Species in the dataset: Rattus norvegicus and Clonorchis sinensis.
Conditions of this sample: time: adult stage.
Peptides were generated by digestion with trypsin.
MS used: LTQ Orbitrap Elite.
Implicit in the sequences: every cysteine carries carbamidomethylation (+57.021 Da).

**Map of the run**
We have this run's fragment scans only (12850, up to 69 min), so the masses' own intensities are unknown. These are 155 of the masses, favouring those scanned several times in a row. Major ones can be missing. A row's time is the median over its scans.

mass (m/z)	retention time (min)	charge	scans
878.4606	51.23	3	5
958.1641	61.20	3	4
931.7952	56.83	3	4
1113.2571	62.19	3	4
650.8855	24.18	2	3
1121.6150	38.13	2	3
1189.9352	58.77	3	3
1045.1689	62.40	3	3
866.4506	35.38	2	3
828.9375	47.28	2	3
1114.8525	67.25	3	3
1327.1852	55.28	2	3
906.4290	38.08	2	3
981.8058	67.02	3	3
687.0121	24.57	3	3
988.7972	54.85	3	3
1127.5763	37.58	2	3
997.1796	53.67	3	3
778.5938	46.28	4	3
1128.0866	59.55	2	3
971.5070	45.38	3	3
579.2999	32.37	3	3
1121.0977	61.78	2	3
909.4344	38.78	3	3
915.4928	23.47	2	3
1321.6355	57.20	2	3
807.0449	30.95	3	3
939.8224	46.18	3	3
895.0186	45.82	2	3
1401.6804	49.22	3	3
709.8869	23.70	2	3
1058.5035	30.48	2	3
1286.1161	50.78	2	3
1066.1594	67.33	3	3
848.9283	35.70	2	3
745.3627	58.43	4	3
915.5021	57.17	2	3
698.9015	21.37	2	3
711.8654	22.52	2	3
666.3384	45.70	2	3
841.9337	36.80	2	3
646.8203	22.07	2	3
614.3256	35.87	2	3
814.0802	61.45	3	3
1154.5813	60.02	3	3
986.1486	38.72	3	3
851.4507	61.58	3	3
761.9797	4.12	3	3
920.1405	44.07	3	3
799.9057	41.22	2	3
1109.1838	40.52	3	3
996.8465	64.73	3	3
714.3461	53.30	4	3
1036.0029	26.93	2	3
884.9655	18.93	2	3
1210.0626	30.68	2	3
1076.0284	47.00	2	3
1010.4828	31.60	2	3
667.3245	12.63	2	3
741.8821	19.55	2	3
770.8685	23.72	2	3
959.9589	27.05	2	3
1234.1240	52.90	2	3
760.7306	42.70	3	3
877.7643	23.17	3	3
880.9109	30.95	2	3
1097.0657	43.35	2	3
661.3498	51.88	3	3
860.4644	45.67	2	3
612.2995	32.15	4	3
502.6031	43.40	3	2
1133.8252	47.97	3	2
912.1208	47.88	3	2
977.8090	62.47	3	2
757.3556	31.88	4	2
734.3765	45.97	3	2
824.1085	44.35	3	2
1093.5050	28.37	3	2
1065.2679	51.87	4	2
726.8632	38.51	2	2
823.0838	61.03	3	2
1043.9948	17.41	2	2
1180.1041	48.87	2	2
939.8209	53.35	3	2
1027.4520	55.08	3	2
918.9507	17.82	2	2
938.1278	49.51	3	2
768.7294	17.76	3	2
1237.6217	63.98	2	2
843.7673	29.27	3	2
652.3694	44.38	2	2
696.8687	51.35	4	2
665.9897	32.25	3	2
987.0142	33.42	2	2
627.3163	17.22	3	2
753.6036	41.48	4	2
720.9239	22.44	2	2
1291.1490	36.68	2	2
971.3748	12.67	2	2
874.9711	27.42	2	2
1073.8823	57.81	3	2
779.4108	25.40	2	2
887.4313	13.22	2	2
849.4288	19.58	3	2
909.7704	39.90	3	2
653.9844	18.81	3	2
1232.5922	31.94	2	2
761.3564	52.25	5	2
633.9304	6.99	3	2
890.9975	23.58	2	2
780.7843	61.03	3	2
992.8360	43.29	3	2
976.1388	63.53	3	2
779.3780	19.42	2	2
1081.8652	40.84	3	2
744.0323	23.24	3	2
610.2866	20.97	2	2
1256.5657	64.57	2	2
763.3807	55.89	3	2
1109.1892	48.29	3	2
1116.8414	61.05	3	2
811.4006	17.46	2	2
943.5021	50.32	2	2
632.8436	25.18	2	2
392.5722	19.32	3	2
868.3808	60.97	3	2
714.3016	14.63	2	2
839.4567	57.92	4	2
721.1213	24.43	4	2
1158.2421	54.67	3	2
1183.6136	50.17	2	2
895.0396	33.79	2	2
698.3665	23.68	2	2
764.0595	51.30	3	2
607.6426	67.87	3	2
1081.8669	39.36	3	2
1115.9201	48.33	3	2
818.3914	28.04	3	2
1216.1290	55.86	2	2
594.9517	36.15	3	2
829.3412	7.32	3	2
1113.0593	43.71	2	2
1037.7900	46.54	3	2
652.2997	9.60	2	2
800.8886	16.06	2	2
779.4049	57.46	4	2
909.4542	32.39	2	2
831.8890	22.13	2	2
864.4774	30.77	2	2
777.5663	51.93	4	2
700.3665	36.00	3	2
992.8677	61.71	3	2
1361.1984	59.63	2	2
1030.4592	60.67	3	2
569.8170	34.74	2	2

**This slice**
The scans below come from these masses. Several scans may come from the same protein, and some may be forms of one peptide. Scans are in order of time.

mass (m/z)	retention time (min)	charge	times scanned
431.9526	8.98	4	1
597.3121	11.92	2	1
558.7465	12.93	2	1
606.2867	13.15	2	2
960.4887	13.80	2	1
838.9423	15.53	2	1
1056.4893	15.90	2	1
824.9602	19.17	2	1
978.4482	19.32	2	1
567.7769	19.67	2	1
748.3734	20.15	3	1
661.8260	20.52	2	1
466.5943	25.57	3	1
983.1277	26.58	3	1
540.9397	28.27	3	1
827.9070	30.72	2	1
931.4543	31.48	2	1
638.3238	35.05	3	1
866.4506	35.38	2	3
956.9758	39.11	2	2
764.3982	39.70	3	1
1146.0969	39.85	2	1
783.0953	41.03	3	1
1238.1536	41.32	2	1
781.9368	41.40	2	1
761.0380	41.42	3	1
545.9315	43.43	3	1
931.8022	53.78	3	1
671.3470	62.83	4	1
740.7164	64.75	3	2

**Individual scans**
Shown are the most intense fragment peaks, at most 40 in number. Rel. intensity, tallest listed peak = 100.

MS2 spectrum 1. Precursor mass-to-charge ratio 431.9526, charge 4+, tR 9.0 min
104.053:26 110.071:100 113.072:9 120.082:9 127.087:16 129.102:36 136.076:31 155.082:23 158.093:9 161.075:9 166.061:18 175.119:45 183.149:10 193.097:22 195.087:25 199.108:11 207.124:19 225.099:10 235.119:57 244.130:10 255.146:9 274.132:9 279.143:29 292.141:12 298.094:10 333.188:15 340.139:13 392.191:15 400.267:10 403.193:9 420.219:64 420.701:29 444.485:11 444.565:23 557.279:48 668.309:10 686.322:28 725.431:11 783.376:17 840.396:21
Interpretation: LPHGYEGMGPEHSSAR (90%)
Protein: oxoglutarate dehydrogenase (succinyl-transferring) (CLF_102141, H2KTC5)
Peak annotations: 104.053 M immonium | 110.071 H immonium | 127.087 internal-GP-CO | 136.076 Y immonium | 155.082 internal-GP | 158.093 y1-NH3 | 175.119 y1 | 183.149 a2 | 195.087 internal-HG | 207.124 internal-PH-CO | 225.099 internal-HS | 235.119 internal-PH | 279.143 y5++ | 292.141 internal-PHG | 333.188 y3 | 392.191 y7++ | 403.193 y4-NH3 | 420.219 y4 | 420.701 y8++ | 557.279 y5 | 668.309 y6-H2O | 686.322 y6 | 783.376 y7 | 840.396 y8

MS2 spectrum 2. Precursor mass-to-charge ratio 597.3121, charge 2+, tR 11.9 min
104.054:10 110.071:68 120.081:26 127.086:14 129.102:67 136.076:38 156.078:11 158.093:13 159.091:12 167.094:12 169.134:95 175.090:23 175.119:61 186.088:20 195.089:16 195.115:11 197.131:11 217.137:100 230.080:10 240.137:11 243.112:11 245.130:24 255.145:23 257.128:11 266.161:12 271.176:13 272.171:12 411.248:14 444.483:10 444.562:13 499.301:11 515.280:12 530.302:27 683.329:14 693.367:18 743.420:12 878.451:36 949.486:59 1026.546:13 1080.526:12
Interpretation: IMAGGAYGANIR (99%)
Protein: Malate dehydrogenase, NAD-dependent (CSKR_113444, A0A8T1LYF9)
Peak annotations: 104.054 M immonium | 136.076 Y immonium | 158.093 y1-NH3 | 175.119 y1 | 186.088 internal-AN | 217.137 a2 | 245.130 b2 | 271.176 y2-NH3 | 530.302 y5 | 693.367 y6 | 878.451 y9 | 949.486 y10 | 1080.526 y11

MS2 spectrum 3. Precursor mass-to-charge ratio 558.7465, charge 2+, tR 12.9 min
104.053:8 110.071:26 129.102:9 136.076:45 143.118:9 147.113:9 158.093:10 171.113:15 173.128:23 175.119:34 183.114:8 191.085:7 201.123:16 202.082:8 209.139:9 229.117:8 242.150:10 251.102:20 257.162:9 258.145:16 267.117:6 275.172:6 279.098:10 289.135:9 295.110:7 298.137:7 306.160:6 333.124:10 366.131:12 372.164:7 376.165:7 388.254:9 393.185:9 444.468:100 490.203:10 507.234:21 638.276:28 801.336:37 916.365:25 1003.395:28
Interpretation: LSDYMNSMR (99%)
Protein: Malate dehydrogenase, NAD-dependent (CSKR_113444, A0A8T1LYF9)
Peak annotations: 104.053 M immonium | 136.076 Y immonium | 158.093 y1-NH3 | 173.128 a2 | 175.119 y1 | 183.114 b2-H2O | 201.123 b2 | 202.082 internal-NS | 251.102 internal-DY-CO | 267.117 internal-YM-CO | 279.098 internal-DY | 289.135 y2-NH3 | 295.110 internal-YM | 298.137 b3-H2O | 306.160 y2 | 333.124 internal-MNS | 366.131 internal-SDY | 376.165 y3-NH3 | 490.203 y4-NH3 | 507.234 y4 | 638.276 y5 | 801.336 y6 | 916.365 y7 | 1003.395 y8

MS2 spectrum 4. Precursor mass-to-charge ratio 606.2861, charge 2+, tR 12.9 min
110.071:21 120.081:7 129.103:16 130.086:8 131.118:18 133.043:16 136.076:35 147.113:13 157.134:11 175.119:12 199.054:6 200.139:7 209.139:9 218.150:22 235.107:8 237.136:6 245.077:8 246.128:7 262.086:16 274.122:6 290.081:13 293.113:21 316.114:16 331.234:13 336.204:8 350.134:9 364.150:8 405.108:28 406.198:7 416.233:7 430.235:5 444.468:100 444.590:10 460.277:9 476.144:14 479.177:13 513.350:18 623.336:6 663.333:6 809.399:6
Interpretation: ICEDAYELAK (99%)
Protein: oxoglutarate dehydrogenase (succinyl-transferring) (CLF_102141, H2KTC5)
Peak annotations: 129.103 y1-H2O | 130.086 y1-NH3 | 133.043 C(cam) immonium | 136.076 Y immonium | 147.113 y1 | 200.139 y2-H2O | 218.150 y2 | 246.128 a2 | 274.122 b2 | 316.114 internal-EDA | 331.234 y3 | 350.134 internal-DAY | 364.150 internal-AYE | 405.108 internal-CED | 406.198 internal-YEL | 460.277 y4 | 476.144 internal-CEDA | 479.177 internal-EDAY | 623.336 y5 | 809.399 y7

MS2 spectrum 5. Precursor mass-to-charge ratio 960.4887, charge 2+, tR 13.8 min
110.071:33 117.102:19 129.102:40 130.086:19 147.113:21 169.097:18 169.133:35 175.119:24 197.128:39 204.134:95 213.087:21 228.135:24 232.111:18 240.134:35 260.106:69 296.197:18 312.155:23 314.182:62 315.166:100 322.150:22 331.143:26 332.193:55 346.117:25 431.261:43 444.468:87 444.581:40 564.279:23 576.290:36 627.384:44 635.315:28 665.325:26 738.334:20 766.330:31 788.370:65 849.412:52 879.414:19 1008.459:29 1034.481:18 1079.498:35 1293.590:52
Interpretation: VCANPSHLEAVDPVVQGK (99%)
Protein: oxoglutarate dehydrogenase (succinyl-transferring) (CLF_102141, H2KTC5)
Peak annotations: 110.071 H immonium | 129.102 y1-H2O | 130.086 y1-NH3 | 147.113 y1 | 169.133 internal-PV-CO | 197.128 internal-PV | 204.134 y2 | 213.087 internal-DP | 228.135 internal-VQ | 232.111 a2 | 260.106 b2 | 296.197 internal-PVV | 312.155 internal-VDP | 314.182 y3-H2O | 315.166 y3-NH3 | 322.150 internal-PSH | 331.143 b3 | 332.193 y3 | 346.117 internal-CAN | 431.261 y4 | 564.279 internal-PSHLE | 627.384 y6 | 635.315 internal-PSHLEA | 738.334 a7 | 766.330 b7 | 879.414 b8 | 1008.459 b9 | 1079.498 b10 | 1293.590 b12

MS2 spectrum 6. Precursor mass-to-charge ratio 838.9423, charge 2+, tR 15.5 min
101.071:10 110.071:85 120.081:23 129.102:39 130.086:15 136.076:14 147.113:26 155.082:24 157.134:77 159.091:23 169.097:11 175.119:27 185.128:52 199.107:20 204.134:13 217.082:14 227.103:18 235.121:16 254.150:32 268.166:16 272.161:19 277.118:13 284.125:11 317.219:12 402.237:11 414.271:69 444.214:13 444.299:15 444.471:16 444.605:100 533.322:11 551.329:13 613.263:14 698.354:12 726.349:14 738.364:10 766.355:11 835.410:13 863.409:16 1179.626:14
Interpretation: AISEPPEGMTIHPGLK (90%)
Protein: oxoglutarate dehydrogenase (succinyl-transferring) (CLF_102141, H2KTC5)
Peak annotations: 110.071 H immonium | 129.102 y1-H2O | 130.086 y1-NH3 | 147.113 y1 | 155.082 internal-PG | 157.134 a2 | 185.128 b2 | 199.107 internal-EP-CO | 217.082 internal-SE | 227.103 internal-EP | 235.121 internal-HP | 254.150 b3-H2O | 268.166 internal-PGL | 272.161 b3 | 284.125 internal-PEG | 317.219 y3 | 414.271 y4 | 551.329 y5 | 613.263 internal-PPEGMT | 738.364 y14-NH3++ | 1179.626 y11

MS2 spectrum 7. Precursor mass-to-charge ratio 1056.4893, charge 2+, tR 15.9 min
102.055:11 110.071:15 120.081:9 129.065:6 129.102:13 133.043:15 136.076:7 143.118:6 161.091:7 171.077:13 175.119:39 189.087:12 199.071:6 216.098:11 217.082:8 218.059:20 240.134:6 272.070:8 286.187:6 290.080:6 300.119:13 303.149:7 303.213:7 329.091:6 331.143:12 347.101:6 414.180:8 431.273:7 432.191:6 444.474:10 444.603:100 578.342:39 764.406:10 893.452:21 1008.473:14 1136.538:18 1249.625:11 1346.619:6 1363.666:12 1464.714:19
Interpretation: TSECGITNIQDEADFQKR (99%)
Protein: Thioredoxin 2 (CSKR_108317, A0A8T1MRZ8)
Peak annotations: 102.055 E immonium | 120.081 F immonium | 133.043 C(cam) immonium | 161.091 a2 | 171.077 b2-H2O | 175.119 y1 | 189.087 b2 | 199.071 internal-SE-H2O | 216.098 internal-TN | 217.082 internal-SE | 218.059 internal-CG | 272.070 internal-EC-H2O | 286.187 y2-NH3 | 290.080 internal-EC | 300.119 b3-H2O | 303.213 y2 | 329.091 internal-ECG-H2O | 331.143 internal-CGI | 347.101 internal-ECG | 431.273 y3 | 432.191 internal-CGIT | 578.342 y4 | 764.406 y6 | 893.452 y7 | 1008.473 y8 | 1136.538 y9 | 1249.625 y10 | 1346.619 y11-NH3 | 1363.666 y11 | 1464.714 y12

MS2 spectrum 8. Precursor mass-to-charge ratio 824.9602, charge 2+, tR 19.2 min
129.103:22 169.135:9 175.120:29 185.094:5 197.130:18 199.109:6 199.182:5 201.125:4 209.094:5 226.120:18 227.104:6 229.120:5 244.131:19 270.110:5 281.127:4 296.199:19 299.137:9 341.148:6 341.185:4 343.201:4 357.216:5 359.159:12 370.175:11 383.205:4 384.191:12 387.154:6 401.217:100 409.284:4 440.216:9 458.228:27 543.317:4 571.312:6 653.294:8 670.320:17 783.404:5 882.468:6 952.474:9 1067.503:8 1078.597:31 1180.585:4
Interpretation: VDKDLPVVIPGDPER (99%)
Protein: Malate dehydrogenase, NAD-dependent (CSKR_113444, A0A8T1LYF9)
Peak annotations: 169.135 internal-PV-CO | 175.120 y1 | 197.130 internal-PV | 199.109 internal-PE-CO | 201.125 internal-DL-CO | 209.094 internal-PE-H2O | 227.104 internal-PE | 229.120 internal-DL | 244.131 internal-DK | 270.110 internal-PGD | 296.199 internal-PVV | 343.201 b3 | 357.216 internal-KDL | 359.159 internal-DKD | 383.205 y3-H2O | 384.191 y3-NH3 | 401.217 y3 | 409.284 internal-LPVV | 440.216 b4-H2O | 458.228 b4 | 543.317 a5 | 571.312 b5 | 653.294 y6-NH3 | 670.320 y6 | 783.404 y7 | 882.468 y8 | 1078.597 y10

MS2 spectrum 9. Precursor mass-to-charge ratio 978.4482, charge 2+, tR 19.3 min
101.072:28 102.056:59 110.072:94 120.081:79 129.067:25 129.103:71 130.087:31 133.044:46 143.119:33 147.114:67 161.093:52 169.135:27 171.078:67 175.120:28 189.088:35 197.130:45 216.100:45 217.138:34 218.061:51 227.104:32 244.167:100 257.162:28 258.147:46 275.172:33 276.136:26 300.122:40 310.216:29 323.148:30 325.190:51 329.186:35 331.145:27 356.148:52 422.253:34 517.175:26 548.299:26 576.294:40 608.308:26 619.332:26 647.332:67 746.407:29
Interpretation: TSECGITNIQDEADFQK (90%)
Protein: Thioredoxin 2 (CSKR_108317, A0A8T1MRZ8)
Peak annotations: 101.072 Q immonium | 102.056 E immonium | 120.081 F immonium | 129.103 y1-H2O | 130.087 y1-NH3 | 133.044 C(cam) immonium | 147.114 y1 | 161.093 a2 | 171.078 b2-H2O | 189.088 b2 | 257.162 y2-H2O | 258.147 y2-NH3 | 275.172 y2 | 300.122 b3-H2O | 331.145 internal-CGI | 517.175 b5-H2O | 608.308 y5

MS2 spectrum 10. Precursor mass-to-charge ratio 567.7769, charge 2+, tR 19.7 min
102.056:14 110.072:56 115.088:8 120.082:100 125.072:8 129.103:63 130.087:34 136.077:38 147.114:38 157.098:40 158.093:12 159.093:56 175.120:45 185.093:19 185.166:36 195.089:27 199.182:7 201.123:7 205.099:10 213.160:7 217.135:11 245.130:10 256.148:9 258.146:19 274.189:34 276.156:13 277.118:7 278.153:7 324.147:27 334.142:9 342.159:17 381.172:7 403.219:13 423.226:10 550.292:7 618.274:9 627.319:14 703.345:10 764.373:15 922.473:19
Interpretation: SPWHGFFEK (99%)
Protein: oxoglutarate dehydrogenase (succinyl-transferring) (CLF_102141, H2KTC5)
Peak annotations: 102.056 E immonium | 110.072 H immonium | 120.082 F immonium | 129.103 y1-H2O | 130.087 y1-NH3 | 147.114 y1 | 157.098 a2 | 159.093 W immonium | 185.093 b2 | 195.089 internal-HG | 205.099 internal-GF | 258.146 y2-H2O | 276.156 y2 | 277.118 internal-FE | 324.147 internal-WH | 342.159 internal-HGF | 381.172 internal-WHG | 423.226 y3 | 627.319 y5 | 764.373 y6

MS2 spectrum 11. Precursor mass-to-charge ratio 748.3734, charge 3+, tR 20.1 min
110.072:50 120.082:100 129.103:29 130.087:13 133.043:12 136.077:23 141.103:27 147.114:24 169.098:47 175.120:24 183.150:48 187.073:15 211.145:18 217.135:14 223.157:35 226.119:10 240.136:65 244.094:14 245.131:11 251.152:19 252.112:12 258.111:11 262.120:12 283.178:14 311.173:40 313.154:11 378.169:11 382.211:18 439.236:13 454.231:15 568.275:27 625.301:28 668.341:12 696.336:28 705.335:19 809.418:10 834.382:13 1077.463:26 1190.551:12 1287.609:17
Interpretation: PAAAAGEGALFPLGGEEHNSGYK (99%)
Protein: Malate dehydrogenase, NAD-dependent (CSKR_113444, A0A8T1LYF9)
Peak annotations: 110.072 H immonium | 120.082 F immonium | 129.103 y1-H2O | 130.087 y1-NH3 | 136.077 Y immonium | 141.103 a2 | 147.114 y1 | 169.098 b2 | 183.150 internal-PL-CO | 187.073 internal-GE | 211.145 internal-PL | 217.135 internal-FP-CO | 240.136 b3 | 244.094 internal-GEG | 245.131 internal-FP | 252.112 internal-HN | 258.111 internal-AGE | 283.178 a4 | 311.173 b4 | 382.211 b5 | 439.236 b6 | 454.231 y4 | 568.275 b7 | 625.301 b8 | 668.341 a9 | 696.336 b9 | 705.335 y6 | 809.418 b10 | 834.382 y7 | 1077.463 y10 | 1190.551 y11 | 1287.609 y12

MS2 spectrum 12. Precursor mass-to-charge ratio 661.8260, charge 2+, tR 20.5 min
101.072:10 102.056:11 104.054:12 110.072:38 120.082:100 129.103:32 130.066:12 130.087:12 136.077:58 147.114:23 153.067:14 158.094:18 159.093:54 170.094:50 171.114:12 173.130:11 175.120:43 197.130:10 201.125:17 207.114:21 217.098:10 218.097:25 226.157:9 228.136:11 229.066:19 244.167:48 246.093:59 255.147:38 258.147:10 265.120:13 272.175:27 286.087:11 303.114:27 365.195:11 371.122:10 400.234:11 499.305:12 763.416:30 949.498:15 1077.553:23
Interpretation: NMGAWTYVQPR (99%)
Protein: oxoglutarate dehydrogenase (succinyl-transferring) (CLF_102141, H2KTC5)
Peak annotations: 101.072 Q immonium | 104.054 M immonium | 136.077 Y immonium | 158.094 y1-NH3 | 159.093 W immonium | 175.120 y1 | 218.097 a2 | 228.136 internal-VQ | 229.066 b2-NH3 | 246.093 b2 | 255.147 y2-NH3 | 265.120 internal-TY | 272.175 y2 | 286.087 b3-NH3 | 303.114 b3 | 400.234 y3 | 499.305 y4 | 763.416 y6 | 949.498 y7 | 1077.553 y9

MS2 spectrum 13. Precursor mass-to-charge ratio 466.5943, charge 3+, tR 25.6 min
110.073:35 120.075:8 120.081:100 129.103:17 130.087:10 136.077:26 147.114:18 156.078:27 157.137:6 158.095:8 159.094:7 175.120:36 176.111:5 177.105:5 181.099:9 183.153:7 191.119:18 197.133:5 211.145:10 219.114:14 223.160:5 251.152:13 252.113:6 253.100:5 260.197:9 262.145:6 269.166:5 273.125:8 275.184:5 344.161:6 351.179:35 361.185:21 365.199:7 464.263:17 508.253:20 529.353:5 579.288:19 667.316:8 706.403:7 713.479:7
Interpretation: VNHLIEIAFADR (99%)
Protein: oxoglutarate dehydrogenase (succinyl-transferring) (CLF_102141, H2KTC5)
Peak annotations: 110.073 H immonium | 120.081 F immonium | 158.095 y1-NH3 | 175.120 y1 | 181.099 y3++ | 191.119 internal-AF-CO | 219.114 internal-AF | 251.152 internal-HL | 344.161 y3-NH3 | 351.179 b3 | 361.185 y3 | 464.263 b4 | 508.253 y4 | 579.288 y5

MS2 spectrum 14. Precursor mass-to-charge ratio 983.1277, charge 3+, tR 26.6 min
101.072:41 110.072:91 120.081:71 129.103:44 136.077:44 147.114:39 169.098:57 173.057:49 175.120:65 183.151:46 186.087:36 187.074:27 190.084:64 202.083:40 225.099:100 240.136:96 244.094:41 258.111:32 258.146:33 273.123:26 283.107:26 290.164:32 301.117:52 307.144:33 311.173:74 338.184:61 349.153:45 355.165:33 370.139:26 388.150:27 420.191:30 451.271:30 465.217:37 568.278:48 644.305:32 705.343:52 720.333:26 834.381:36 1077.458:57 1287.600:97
Compared with scan 11, this peptide measures about 704.26 Da heavier. The peaks in common include that scan's y1, y6, y7, y10 and y12.
Interpretation: DGQSTTDPAAAAGEGALFPLGGEEHNSGYK (90%)
Protein: Malate dehydrogenase, NAD-dependent (CSKR_113444, A0A8T1LYF9)
Peak annotations: 101.072 Q immonium | 110.072 H immonium | 120.081 F immonium | 129.103 y1-H2O | 136.077 Y immonium | 147.114 y1 | 169.098 internal-PA | 173.057 b2 | 186.087 internal-GQ | 187.074 internal-GE | 202.083 internal-NS | 240.136 internal-PAA | 244.094 internal-GEG | 258.111 internal-AGE | 273.123 a3 | 283.107 b3-H2O | 301.117 b3 | 311.173 internal-PAAA | 355.165 internal-DPAA | 370.139 b4-H2O | 388.150 b4 | 568.278 y5 | 644.305 y12++ | 705.343 y6 | 834.381 y7 | 1077.458 y10 | 1287.600 y12

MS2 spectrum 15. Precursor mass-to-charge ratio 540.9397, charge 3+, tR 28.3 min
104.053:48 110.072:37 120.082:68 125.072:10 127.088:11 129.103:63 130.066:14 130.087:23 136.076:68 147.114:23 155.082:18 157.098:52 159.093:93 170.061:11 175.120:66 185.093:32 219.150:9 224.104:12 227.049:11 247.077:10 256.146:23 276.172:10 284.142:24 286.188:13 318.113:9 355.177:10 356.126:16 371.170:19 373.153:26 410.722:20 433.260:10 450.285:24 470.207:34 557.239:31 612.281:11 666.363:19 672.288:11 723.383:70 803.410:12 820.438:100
Interpretation: SPWADMLPGSEFKR (99%)
Protein: oxoglutarate dehydrogenase (succinyl-transferring) (CLF_102141, H2KTC5)
Peak annotations: 104.053 M immonium | 120.082 F immonium | 127.088 internal-PG-CO | 155.082 internal-PG | 157.098 a2 | 159.093 W immonium | 175.120 y1 | 185.093 b2 | 247.077 internal-DM | 256.146 internal-PW-CO | 276.172 internal-FK | 284.142 internal-PW | 286.188 y2-NH3 | 318.113 internal-ADM | 355.177 internal-PWA | 371.170 b3 | 373.153 internal-WAD | 410.722 y7++ | 433.260 y3-NH3 | 450.285 y3 | 470.207 internal-PWAD | 557.239 b5 | 666.363 y5 | 723.383 y6 | 803.410 y7-NH3 | 820.438 y7

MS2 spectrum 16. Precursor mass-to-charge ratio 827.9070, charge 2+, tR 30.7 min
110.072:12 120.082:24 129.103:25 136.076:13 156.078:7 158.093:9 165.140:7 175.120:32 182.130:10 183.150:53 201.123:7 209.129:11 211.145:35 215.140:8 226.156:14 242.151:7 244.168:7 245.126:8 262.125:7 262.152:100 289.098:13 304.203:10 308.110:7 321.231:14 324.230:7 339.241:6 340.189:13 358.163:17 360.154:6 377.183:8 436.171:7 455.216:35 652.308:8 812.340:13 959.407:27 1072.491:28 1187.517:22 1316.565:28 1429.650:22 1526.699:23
Interpretation: KPLEDIFCQFDSR (99%)
Protein: oxoglutarate dehydrogenase (succinyl-transferring) (CLF_102141, H2KTC5)
Peak annotations: 120.082 F immonium | 158.093 y1-NH3 | 175.120 y1 | 183.150 internal-PL-CO | 209.129 b2-NH3 | 211.145 internal-PL | 226.156 b2 | 245.126 y2-NH3 | 262.152 y2 | 289.098 internal-CQ | 308.110 internal-FC | 321.231 b3-H2O | 339.241 b3 | 340.189 b6-NH3++ | 358.163 internal-LED | 360.154 y3-NH3 | 377.183 y3 | 436.171 internal-FCQ | 455.216 internal-PLED | 652.308 y5 | 812.340 y6 | 959.407 y7 | 1072.491 y8 | 1187.517 y9 | 1316.565 y10 | 1429.650 y11 | 1526.699 y12

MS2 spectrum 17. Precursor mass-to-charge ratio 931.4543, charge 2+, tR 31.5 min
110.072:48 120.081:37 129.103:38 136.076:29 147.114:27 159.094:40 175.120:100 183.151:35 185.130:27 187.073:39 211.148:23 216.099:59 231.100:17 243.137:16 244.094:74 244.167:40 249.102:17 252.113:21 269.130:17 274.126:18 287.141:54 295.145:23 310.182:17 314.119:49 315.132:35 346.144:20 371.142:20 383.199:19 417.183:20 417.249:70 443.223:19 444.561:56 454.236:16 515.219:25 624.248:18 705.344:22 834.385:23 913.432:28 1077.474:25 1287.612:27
Against scan 11, the neutral mass is about 381.20 Da lighter. Shared peaks include scan 11's y1, y4, y6, y7, y10 and y12. Moved by the same mass: scan 11's b7 to 187.073 (b2 here), b8 to 244.094 (b3 here), b9 to 315.132 (b4 here).
Interpretation: GEGALFPLGGEEHNSGYK (99%)
Protein: Malate dehydrogenase, NAD-dependent (CSKR_113444, A0A8T1LYF9)
Peak annotations: 110.072 H immonium | 120.081 F immonium | 129.103 y1-H2O | 136.076 Y immonium | 147.114 y1 | 187.073 b2 | 216.099 a3 | 244.094 b3 | 287.141 a4 | 310.182 y2 | 315.132 b4 | 454.236 y4 | 705.344 y6 | 834.385 y7 | 1077.474 y10 | 1287.612 y12

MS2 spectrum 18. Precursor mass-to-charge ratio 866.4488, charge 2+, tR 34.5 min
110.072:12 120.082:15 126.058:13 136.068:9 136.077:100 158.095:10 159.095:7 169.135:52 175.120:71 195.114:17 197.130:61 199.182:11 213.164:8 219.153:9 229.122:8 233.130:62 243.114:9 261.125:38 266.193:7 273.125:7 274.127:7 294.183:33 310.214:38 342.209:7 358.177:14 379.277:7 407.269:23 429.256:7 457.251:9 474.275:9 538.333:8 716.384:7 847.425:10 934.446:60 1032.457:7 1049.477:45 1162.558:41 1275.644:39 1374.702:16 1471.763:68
Interpretation: YPPVLIDSMNQLADR (99%)
Protein: Malate dehydrogenase, NAD-dependent (CSKR_113444, A0A8T1LYF9)
Peak annotations: 136.077 Y immonium | 158.095 y1-NH3 | 169.135 internal-PV-CO | 175.120 y1 | 195.114 internal-PP | 197.130 internal-PV | 233.130 a2 | 243.114 b2-H2O | 261.125 b2 | 273.125 y2-NH3 | 294.183 internal-PPV | 310.214 internal-PVL | 358.177 b3 | 407.269 internal-PPVL | 457.251 b4 | 474.275 y4 | 716.384 y6 | 847.425 y7 | 934.446 y8 | 1032.457 y9-NH3 | 1049.477 y9 | 1162.558 y10 | 1275.644 y11 | 1374.702 y12 | 1471.763 y13

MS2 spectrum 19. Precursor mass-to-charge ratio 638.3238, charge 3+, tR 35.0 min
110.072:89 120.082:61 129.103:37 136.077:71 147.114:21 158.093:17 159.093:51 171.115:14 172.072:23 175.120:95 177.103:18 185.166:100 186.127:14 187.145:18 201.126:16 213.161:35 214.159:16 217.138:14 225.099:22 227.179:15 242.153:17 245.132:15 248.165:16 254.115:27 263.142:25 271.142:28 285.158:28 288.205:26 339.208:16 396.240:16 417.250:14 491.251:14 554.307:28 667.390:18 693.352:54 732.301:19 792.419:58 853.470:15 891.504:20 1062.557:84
Interpretation: HSTYENVTQWLHELR (99%)
Protein: Ras-related protein Rab-25 (CSKR_102415, A0A8T1LVM9)
Peak annotations: 110.072 H immonium | 136.077 Y immonium | 158.093 y1-NH3 | 159.093 W immonium | 175.120 y1 | 225.099 b2 | 288.205 y2 | 417.250 y3 | 554.307 y4 | 667.390 y5 | 732.301 b6 | 853.470 y6

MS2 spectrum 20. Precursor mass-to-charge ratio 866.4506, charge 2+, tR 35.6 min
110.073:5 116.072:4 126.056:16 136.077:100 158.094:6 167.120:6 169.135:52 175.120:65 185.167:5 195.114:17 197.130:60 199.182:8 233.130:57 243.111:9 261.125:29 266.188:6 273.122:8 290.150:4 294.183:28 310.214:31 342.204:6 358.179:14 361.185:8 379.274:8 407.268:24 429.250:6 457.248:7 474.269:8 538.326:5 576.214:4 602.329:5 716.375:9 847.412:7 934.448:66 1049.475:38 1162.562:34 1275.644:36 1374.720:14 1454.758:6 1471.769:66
Same precursor as scan 18. The peaks in common include that scan's y6, y7, y8, y9, y10, y11, y12 and y13.
Interpretation: YPPVLIDSMNQLADR (99%)
Protein: Malate dehydrogenase, NAD-dependent (CSKR_113444, A0A8T1LYF9)
Peak annotations: 136.077 Y immonium | 158.094 y1-NH3 | 167.120 internal-PP-CO | 169.135 internal-PV-CO | 175.120 y1 | 195.114 internal-PP | 197.130 internal-PV | 233.130 a2 | 243.111 internal-NQ | 261.125 b2 | 273.122 y2-NH3 | 290.150 y2 | 294.183 internal-PPV | 310.214 internal-PVL | 342.204 internal-LID | 358.179 b3 | 361.185 y3 | 407.268 internal-PPVL | 429.250 a4 | 457.248 b4 | 474.269 y4 | 538.326 internal-PVLID | 602.329 y5 | 716.375 y6 | 847.412 y7 | 934.448 y8 | 1049.475 y9 | 1162.562 y10 | 1275.644 y11 | 1374.720 y12 | 1471.769 y13

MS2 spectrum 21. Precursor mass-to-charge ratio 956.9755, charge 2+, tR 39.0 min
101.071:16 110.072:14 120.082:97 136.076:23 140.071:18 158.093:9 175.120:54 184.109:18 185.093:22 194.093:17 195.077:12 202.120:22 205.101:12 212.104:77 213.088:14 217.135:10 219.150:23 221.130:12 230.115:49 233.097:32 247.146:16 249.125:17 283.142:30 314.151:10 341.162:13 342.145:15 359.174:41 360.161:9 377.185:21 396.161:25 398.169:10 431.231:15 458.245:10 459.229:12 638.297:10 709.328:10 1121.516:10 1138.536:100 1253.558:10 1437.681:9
Interpretation: QTFVAIDPNAFASGFGDR (90%)
Protein: Malate dehydrogenase, NAD-dependent (CSKR_113444, A0A8T1LYF9)
Peak annotations: 101.071 a1 | 120.082 F immonium | 158.093 y1-NH3 | 175.120 y1 | 202.120 a2 | 212.104 b2-H2O | 213.088 b2-NH3 | 219.150 internal-FV-CO | 221.130 internal-TF-CO | 230.115 b2 | 247.146 internal-FV | 249.125 internal-TF | 283.142 internal-PNA | 359.174 b3-H2O | 360.161 b3-NH3 | 377.185 b3 | 398.169 internal-DPNA | 458.245 b4-H2O | 459.229 b4-NH3 | 638.297 y6 | 709.328 y7 | 1121.516 y11-NH3 | 1138.536 y11 | 1253.558 y12 | 1437.681 y14

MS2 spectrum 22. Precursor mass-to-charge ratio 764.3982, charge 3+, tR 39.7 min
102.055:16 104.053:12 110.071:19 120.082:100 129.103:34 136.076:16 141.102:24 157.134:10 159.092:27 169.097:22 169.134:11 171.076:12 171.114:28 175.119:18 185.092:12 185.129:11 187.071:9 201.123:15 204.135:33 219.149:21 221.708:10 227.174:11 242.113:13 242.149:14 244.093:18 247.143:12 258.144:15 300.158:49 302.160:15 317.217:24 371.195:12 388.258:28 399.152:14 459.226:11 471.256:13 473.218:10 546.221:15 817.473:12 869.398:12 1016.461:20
Interpretation: APSSKPGDEFVLDMATSAVALGK (90%)
Protein: Malate dehydrogenase, NAD-dependent (CSKR_113444, A0A8T1LYF9)
Peak annotations: 102.055 E immonium | 104.053 M immonium | 120.082 F immonium | 129.103 y1-H2O | 141.102 a2 | 169.097 b2 | 204.135 y2 | 242.149 internal-AVA | 258.144 internal-SAV | 317.217 y3 | 388.258 y4 | 399.152 internal-PGDE | 459.226 internal-VLDM | 471.256 b5 | 546.221 internal-PGDEF | 817.473 y9 | 869.398 b9 | 1016.461 b10

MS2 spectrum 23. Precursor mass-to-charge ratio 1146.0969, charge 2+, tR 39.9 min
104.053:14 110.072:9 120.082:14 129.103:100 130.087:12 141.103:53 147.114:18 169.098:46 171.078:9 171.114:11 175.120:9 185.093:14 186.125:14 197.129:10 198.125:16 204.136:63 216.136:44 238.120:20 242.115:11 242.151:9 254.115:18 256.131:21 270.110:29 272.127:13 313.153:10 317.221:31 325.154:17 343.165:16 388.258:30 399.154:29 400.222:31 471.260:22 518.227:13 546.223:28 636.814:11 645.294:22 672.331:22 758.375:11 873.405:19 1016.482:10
Same neutral mass as scan 22, at another charge and at about the same time. Shared peaks include that scan's b2, b5, b10, y2, y3 and y4.
Interpretation: APSSKPGDEFVLDMATSAVALGK (90%)
Protein: Malate dehydrogenase, NAD-dependent (CSKR_113444, A0A8T1LYF9)
Peak annotations: 104.053 M immonium | 120.082 F immonium | 129.103 y1-H2O | 130.087 y1-NH3 | 141.103 a2 | 147.114 y1 | 169.098 b2 | 171.114 internal-AV | 185.093 internal-PS | 186.125 y2-H2O | 198.125 internal-SK-H2O | 204.136 y2 | 216.136 internal-SK | 238.120 b3-H2O | 242.151 internal-AVA | 254.115 internal-PSS-H2O | 256.131 b3 | 270.110 internal-PGD | 272.127 internal-PSS | 317.221 y3 | 325.154 b4-H2O | 343.165 b4 | 388.258 y4 | 399.154 internal-PGDE | 400.222 internal-PSSK | 471.260 b5 | 546.223 internal-PGDEF | 645.294 internal-PGDEFV | 672.331 b13++ | 1016.482 b10

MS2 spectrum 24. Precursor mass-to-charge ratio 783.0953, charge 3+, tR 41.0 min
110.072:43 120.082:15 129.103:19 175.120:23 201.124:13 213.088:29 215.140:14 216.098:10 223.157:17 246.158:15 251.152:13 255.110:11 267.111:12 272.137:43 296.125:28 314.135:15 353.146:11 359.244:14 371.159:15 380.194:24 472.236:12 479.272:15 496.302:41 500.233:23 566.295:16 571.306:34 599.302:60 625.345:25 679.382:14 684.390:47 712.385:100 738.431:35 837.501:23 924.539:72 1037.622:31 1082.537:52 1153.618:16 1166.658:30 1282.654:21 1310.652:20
Interpretation: RDPMVLPDTGVEISVLEHIAR (99%)
Protein: oxoglutarate dehydrogenase (succinyl-transferring) (CLF_102141, H2KTC5)
Peak annotations: 110.072 H immonium | 175.120 y1 | 201.124 internal-IS | 213.088 internal-DP | 223.157 internal-HI-CO | 246.158 y2 | 251.152 internal-HI | 255.110 b2-NH3 | 267.111 internal-EH | 272.137 b2 | 296.125 internal-PDT-H2O | 314.135 internal-PDT | 359.244 y3 | 371.159 internal-PDTG | 380.194 internal-LEH | 472.236 a4 | 479.272 y4-NH3 | 496.302 y4 | 500.233 b4 | 571.306 a5 | 599.302 b5 | 625.345 y5 | 684.390 a6 | 712.385 b6 | 738.431 y6 | 837.501 y7 | 924.539 y8 | 1037.622 y9 | 1082.537 b10 | 1166.658 y10 | 1282.654 a12 | 1310.652 b12

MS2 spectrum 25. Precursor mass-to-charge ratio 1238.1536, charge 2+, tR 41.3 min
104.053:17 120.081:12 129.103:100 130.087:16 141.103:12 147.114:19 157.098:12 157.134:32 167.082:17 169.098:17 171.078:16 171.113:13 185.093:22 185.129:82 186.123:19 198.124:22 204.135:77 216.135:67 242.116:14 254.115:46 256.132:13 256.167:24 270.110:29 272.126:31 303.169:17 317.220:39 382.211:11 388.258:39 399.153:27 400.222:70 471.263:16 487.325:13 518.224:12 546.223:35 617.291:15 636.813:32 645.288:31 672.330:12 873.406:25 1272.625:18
Against scan 23, the neutral mass is about 184.11 Da heavier. Recurring here: scan 23's y1, y2, y3 and y4.
Interpretation: LAAPSSKPGDEFVLDMATSAVALGK (90%)
Protein: Malate dehydrogenase, NAD-dependent (CSKR_113444, A0A8T1LYF9)
Peak annotations: 104.053 M immonium | 120.081 F immonium | 129.103 y1-H2O | 130.087 y1-NH3 | 147.114 y1 | 157.134 a2 | 185.129 b2 | 186.123 y2-H2O | 204.135 y2 | 254.115 internal-PSS-H2O | 256.132 internal-APS | 256.167 b3 | 270.110 internal-PGD | 272.126 internal-PSS | 303.169 internal-SSK | 317.220 y3 | 388.258 y4 | 399.153 internal-PGDE | 400.222 internal-PSSK | 487.325 y5 | 546.223 internal-PGDEF | 645.288 internal-PGDEFV

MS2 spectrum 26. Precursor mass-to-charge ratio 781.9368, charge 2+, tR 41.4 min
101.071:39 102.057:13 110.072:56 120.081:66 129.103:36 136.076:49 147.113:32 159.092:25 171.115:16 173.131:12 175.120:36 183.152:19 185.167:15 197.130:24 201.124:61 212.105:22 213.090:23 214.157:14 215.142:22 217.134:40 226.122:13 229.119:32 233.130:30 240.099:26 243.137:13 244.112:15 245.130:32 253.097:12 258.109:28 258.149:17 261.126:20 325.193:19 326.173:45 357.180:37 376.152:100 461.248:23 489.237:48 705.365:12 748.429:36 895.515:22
Interpretation: VEQLTPFPYDLLK (45%); something unlisted (55%)
Protein: oxoglutarate dehydrogenase (succinyl-transferring) (CLF_102141, H2KTC5), if the peptide is right
Peak annotations: 101.071 Q immonium | 120.081 F immonium | 129.103 y1-H2O | 136.076 Y immonium | 147.113 y1 | 201.124 a2 | 229.119 b2 | 357.180 b3 | 376.152 internal-PYD | 489.237 internal-PYDL | 748.429 y6

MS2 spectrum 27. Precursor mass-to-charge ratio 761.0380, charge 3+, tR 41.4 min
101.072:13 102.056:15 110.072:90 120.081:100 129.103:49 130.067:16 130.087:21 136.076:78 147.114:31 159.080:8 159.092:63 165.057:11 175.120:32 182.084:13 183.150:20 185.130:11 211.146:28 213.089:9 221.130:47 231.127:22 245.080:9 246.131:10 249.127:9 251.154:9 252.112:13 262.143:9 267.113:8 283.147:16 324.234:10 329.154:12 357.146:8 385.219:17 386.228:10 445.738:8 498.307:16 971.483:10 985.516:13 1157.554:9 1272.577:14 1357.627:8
Interpretation: unknown

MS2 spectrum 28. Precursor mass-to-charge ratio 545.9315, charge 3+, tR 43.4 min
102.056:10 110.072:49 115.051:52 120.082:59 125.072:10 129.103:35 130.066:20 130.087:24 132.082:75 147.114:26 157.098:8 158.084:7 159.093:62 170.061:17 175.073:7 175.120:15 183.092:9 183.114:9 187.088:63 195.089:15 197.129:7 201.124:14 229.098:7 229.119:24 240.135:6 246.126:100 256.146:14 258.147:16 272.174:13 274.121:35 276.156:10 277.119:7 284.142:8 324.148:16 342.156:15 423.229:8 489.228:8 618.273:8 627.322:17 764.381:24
Compared with scan 10, the neutral mass is about 501.23 Da heavier. The peaks in common include that scan's y1, y2, y3, y5 and y6.
Interpretation: SWLDSPWHGFFEK (99%)
Protein: oxoglutarate dehydrogenase (succinyl-transferring) (CLF_102141, H2KTC5)
Peak annotations: 102.056 E immonium | 110.072 H immonium | 120.082 F immonium | 129.103 y1-H2O | 130.066 y2-NH3++ | 130.087 y1-NH3 | 147.114 y1 | 159.093 W immonium | 195.089 internal-HG | 201.124 internal-LD-CO | 229.119 internal-LD | 246.126 a2 | 256.146 internal-PW-CO | 258.147 y2-H2O | 274.121 b2 | 276.156 y2 | 277.119 internal-FE | 284.142 internal-PW | 324.148 internal-WH | 423.229 y3 | 489.228 internal-HGFF | 627.322 y5 | 764.381 y6

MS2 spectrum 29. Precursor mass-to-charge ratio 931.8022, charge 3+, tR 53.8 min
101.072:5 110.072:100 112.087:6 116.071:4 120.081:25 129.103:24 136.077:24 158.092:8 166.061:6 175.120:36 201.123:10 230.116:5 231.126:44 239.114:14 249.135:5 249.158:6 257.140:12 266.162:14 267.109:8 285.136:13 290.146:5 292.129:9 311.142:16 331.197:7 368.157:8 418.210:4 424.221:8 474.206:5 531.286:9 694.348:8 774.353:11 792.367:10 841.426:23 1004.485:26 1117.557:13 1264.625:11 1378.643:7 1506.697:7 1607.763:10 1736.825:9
Interpretation: no peptide assigned

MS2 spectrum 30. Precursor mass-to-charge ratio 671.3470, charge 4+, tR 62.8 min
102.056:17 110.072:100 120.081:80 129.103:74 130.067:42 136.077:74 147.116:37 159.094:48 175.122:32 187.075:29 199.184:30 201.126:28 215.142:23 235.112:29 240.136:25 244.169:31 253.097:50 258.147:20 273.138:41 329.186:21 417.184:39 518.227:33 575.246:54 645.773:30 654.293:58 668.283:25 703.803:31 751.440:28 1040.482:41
Interpretation: HDLSENHMANWALGELLAYGSLLK (90%)
Protein: oxoglutarate dehydrogenase (succinyl-transferring) (CLF_102141, H2KTC5)
Peak annotations: 102.056 E immonium | 110.072 H immonium | 129.103 y1-H2O | 136.077 Y immonium | 147.116 y1 | 159.094 W immonium | 187.075 internal-GE | 201.126 internal-LS | 235.112 internal-AY | 240.136 internal-GSL-H2O | 253.097 b2 | 258.147 internal-GSL | 417.184 b7++ | 518.227 b9++ | 575.246 b10++ | 668.283 b11++ | 703.803 b12++ | 751.440 y7

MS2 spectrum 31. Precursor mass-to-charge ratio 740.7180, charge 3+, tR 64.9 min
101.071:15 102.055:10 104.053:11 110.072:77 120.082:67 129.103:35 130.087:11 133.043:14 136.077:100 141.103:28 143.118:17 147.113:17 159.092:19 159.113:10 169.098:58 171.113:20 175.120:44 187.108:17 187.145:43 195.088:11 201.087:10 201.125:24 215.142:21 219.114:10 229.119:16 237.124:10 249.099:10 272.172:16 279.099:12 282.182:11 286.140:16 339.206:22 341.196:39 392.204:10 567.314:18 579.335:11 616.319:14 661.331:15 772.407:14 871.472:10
Interpretation: PAIGIDLGTTYSCVGVFQHGK (90%)
Protein: Heat shock-related 70 kDa protein 2 (Hspa2, P14659, Rattus norvegicus)
Peak annotations: 101.071 Q immonium | 110.072 H immonium | 120.082 F immonium | 129.103 y1-H2O | 130.087 y1-NH3 | 133.043 C(cam) immonium | 136.077 Y immonium | 141.103 a2 | 143.118 internal-IG-CO | 147.113 y1 | 169.098 b2 | 171.113 internal-IG | 187.108 y2-NH3 | 195.088 internal-HG | 201.125 internal-ID-CO | 229.119 internal-ID | 282.182 b3 | 286.140 internal-GID | 339.206 b4 | 341.196 y3 | 567.314 b6 | 616.319 y5 | 772.407 y7 | 871.472 y8

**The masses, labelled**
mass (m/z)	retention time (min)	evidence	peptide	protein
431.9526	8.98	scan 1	LPHGYEGMGPEHSSAR	oxoglutarate dehydrogenase (succinyl-transferring) (H2KTC5)
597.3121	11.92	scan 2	IMAGGAYGANIR	Malate dehydrogenase, NAD-dependent (A0A8T1LYF9)
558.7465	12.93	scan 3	LSDYMNSMR	Malate dehydrogenase, NAD-dependent (A0A8T1LYF9)
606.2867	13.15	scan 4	ICEDAYELAK	oxoglutarate dehydrogenase (succinyl-transferring) (H2KTC5)
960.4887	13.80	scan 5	VCANPSHLEAVDPVVQGK	oxoglutarate dehydrogenase (succinyl-transferring) (H2KTC5)
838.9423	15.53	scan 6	AISEPPEGMTIHPGLK	oxoglutarate dehydrogenase (succinyl-transferring) (H2KTC5)
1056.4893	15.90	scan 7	TSECGITNIQDEADFQKR	Thioredoxin 2 (A0A8T1MRZ8)
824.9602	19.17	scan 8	VDKDLPVVIPGDPER	Malate dehydrogenase, NAD-dependent (A0A8T1LYF9)
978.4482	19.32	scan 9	TSECGITNIQDEADFQK	Thioredoxin 2 (A0A8T1MRZ8)
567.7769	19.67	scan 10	SPWHGFFEK	oxoglutarate dehydrogenase (succinyl-transferring) (H2KTC5)
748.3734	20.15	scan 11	PAAAAGEGALFPLGGEEHNSGYK	Malate dehydrogenase, NAD-dependent (A0A8T1LYF9)
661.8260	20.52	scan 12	NMGAWTYVQPR	oxoglutarate dehydrogenase (succinyl-transferring) (H2KTC5)
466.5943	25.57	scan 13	VNHLIEIAFADR	oxoglutarate dehydrogenase (succinyl-transferring) (H2KTC5)
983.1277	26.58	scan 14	DGQSTTDPAAAAGEGALFPLGGEEHNSGYK	Malate dehydrogenase, NAD-dependent (A0A8T1LYF9)
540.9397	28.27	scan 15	SPWADMLPGSEFKR	oxoglutarate dehydrogenase (succinyl-transferring) (H2KTC5)
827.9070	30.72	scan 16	KPLEDIFCQFDSR	oxoglutarate dehydrogenase (succinyl-transferring) (H2KTC5)
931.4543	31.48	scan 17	GEGALFPLGGEEHNSGYK	Malate dehydrogenase, NAD-dependent (A0A8T1LYF9)
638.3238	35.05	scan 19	HSTYENVTQWLHELR	Ras-related protein Rab-25 (A0A8T1LVM9)
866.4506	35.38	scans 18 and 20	YPPVLIDSMNQLADR	Malate dehydrogenase, NAD-dependent (A0A8T1LYF9)
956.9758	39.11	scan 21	QTFVAIDPNAFASGFGDR	Malate dehydrogenase, NAD-dependent (A0A8T1LYF9)
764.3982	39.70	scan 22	APSSKPGDEFVLDMATSAVALGK	Malate dehydrogenase, NAD-dependent (A0A8T1LYF9)
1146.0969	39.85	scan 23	APSSKPGDEFVLDMATSAVALGK	Malate dehydrogenase, NAD-dependent (A0A8T1LYF9)
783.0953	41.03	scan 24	RDPMVLPDTGVEISVLEHIAR	oxoglutarate dehydrogenase (succinyl-transferring) (H2KTC5)
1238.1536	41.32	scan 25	LAAPSSKPGDEFVLDMATSAVALGK	Malate dehydrogenase, NAD-dependent (A0A8T1LYF9)
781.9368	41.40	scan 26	VEQLTPFPYDLLK (only a guess)	oxoglutarate dehydrogenase (succinyl-transferring) (H2KTC5), if the peptide is right
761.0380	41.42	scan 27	unlabelled	-
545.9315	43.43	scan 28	SWLDSPWHGFFEK	oxoglutarate dehydrogenase (succinyl-transferring) (H2KTC5)
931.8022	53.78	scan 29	unlabelled	-
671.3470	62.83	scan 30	HDLSENHMANWALGELLAYGSLLK	oxoglutarate dehydrogenase (succinyl-transferring) (H2KTC5)
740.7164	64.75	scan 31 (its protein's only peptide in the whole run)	PAIGIDLGTTYSCVGVFQHGK	Hspa2 (rests on one peptide)

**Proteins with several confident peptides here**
- Scans 1, 4, 5, 6, 10, 12, 13, 15, 16, 24, 28 and 30: 12 peptides of oxoglutarate dehydrogenase (succinyl-transferring) (CLF_102141, H2KTC5). These scans cover residues 185-197, 231-248, 426-435, 444-493, 500-523, 636-651, 726-739 and 818-840 of its 1002 residues. Scan 26 may belong here too.
- Scans 2, 3, 8, 11, 14, 17, 18, 20, 21, 22, 23 and 25: 10 peptides of Malate dehydrogenase, NAD-dependent (CSKR_113444, A0A8T1LYF9). These scans cover residues 191-215, 235-264, 278-289, 302-328, 333-347 and 361-375 of its 389 residues.
- Scans 7 and 9: 2 peptides of Thioredoxin 2 (CSKR_108317, A0A8T1MRZ8). These scans cover residues 94-111 of its 204 residues.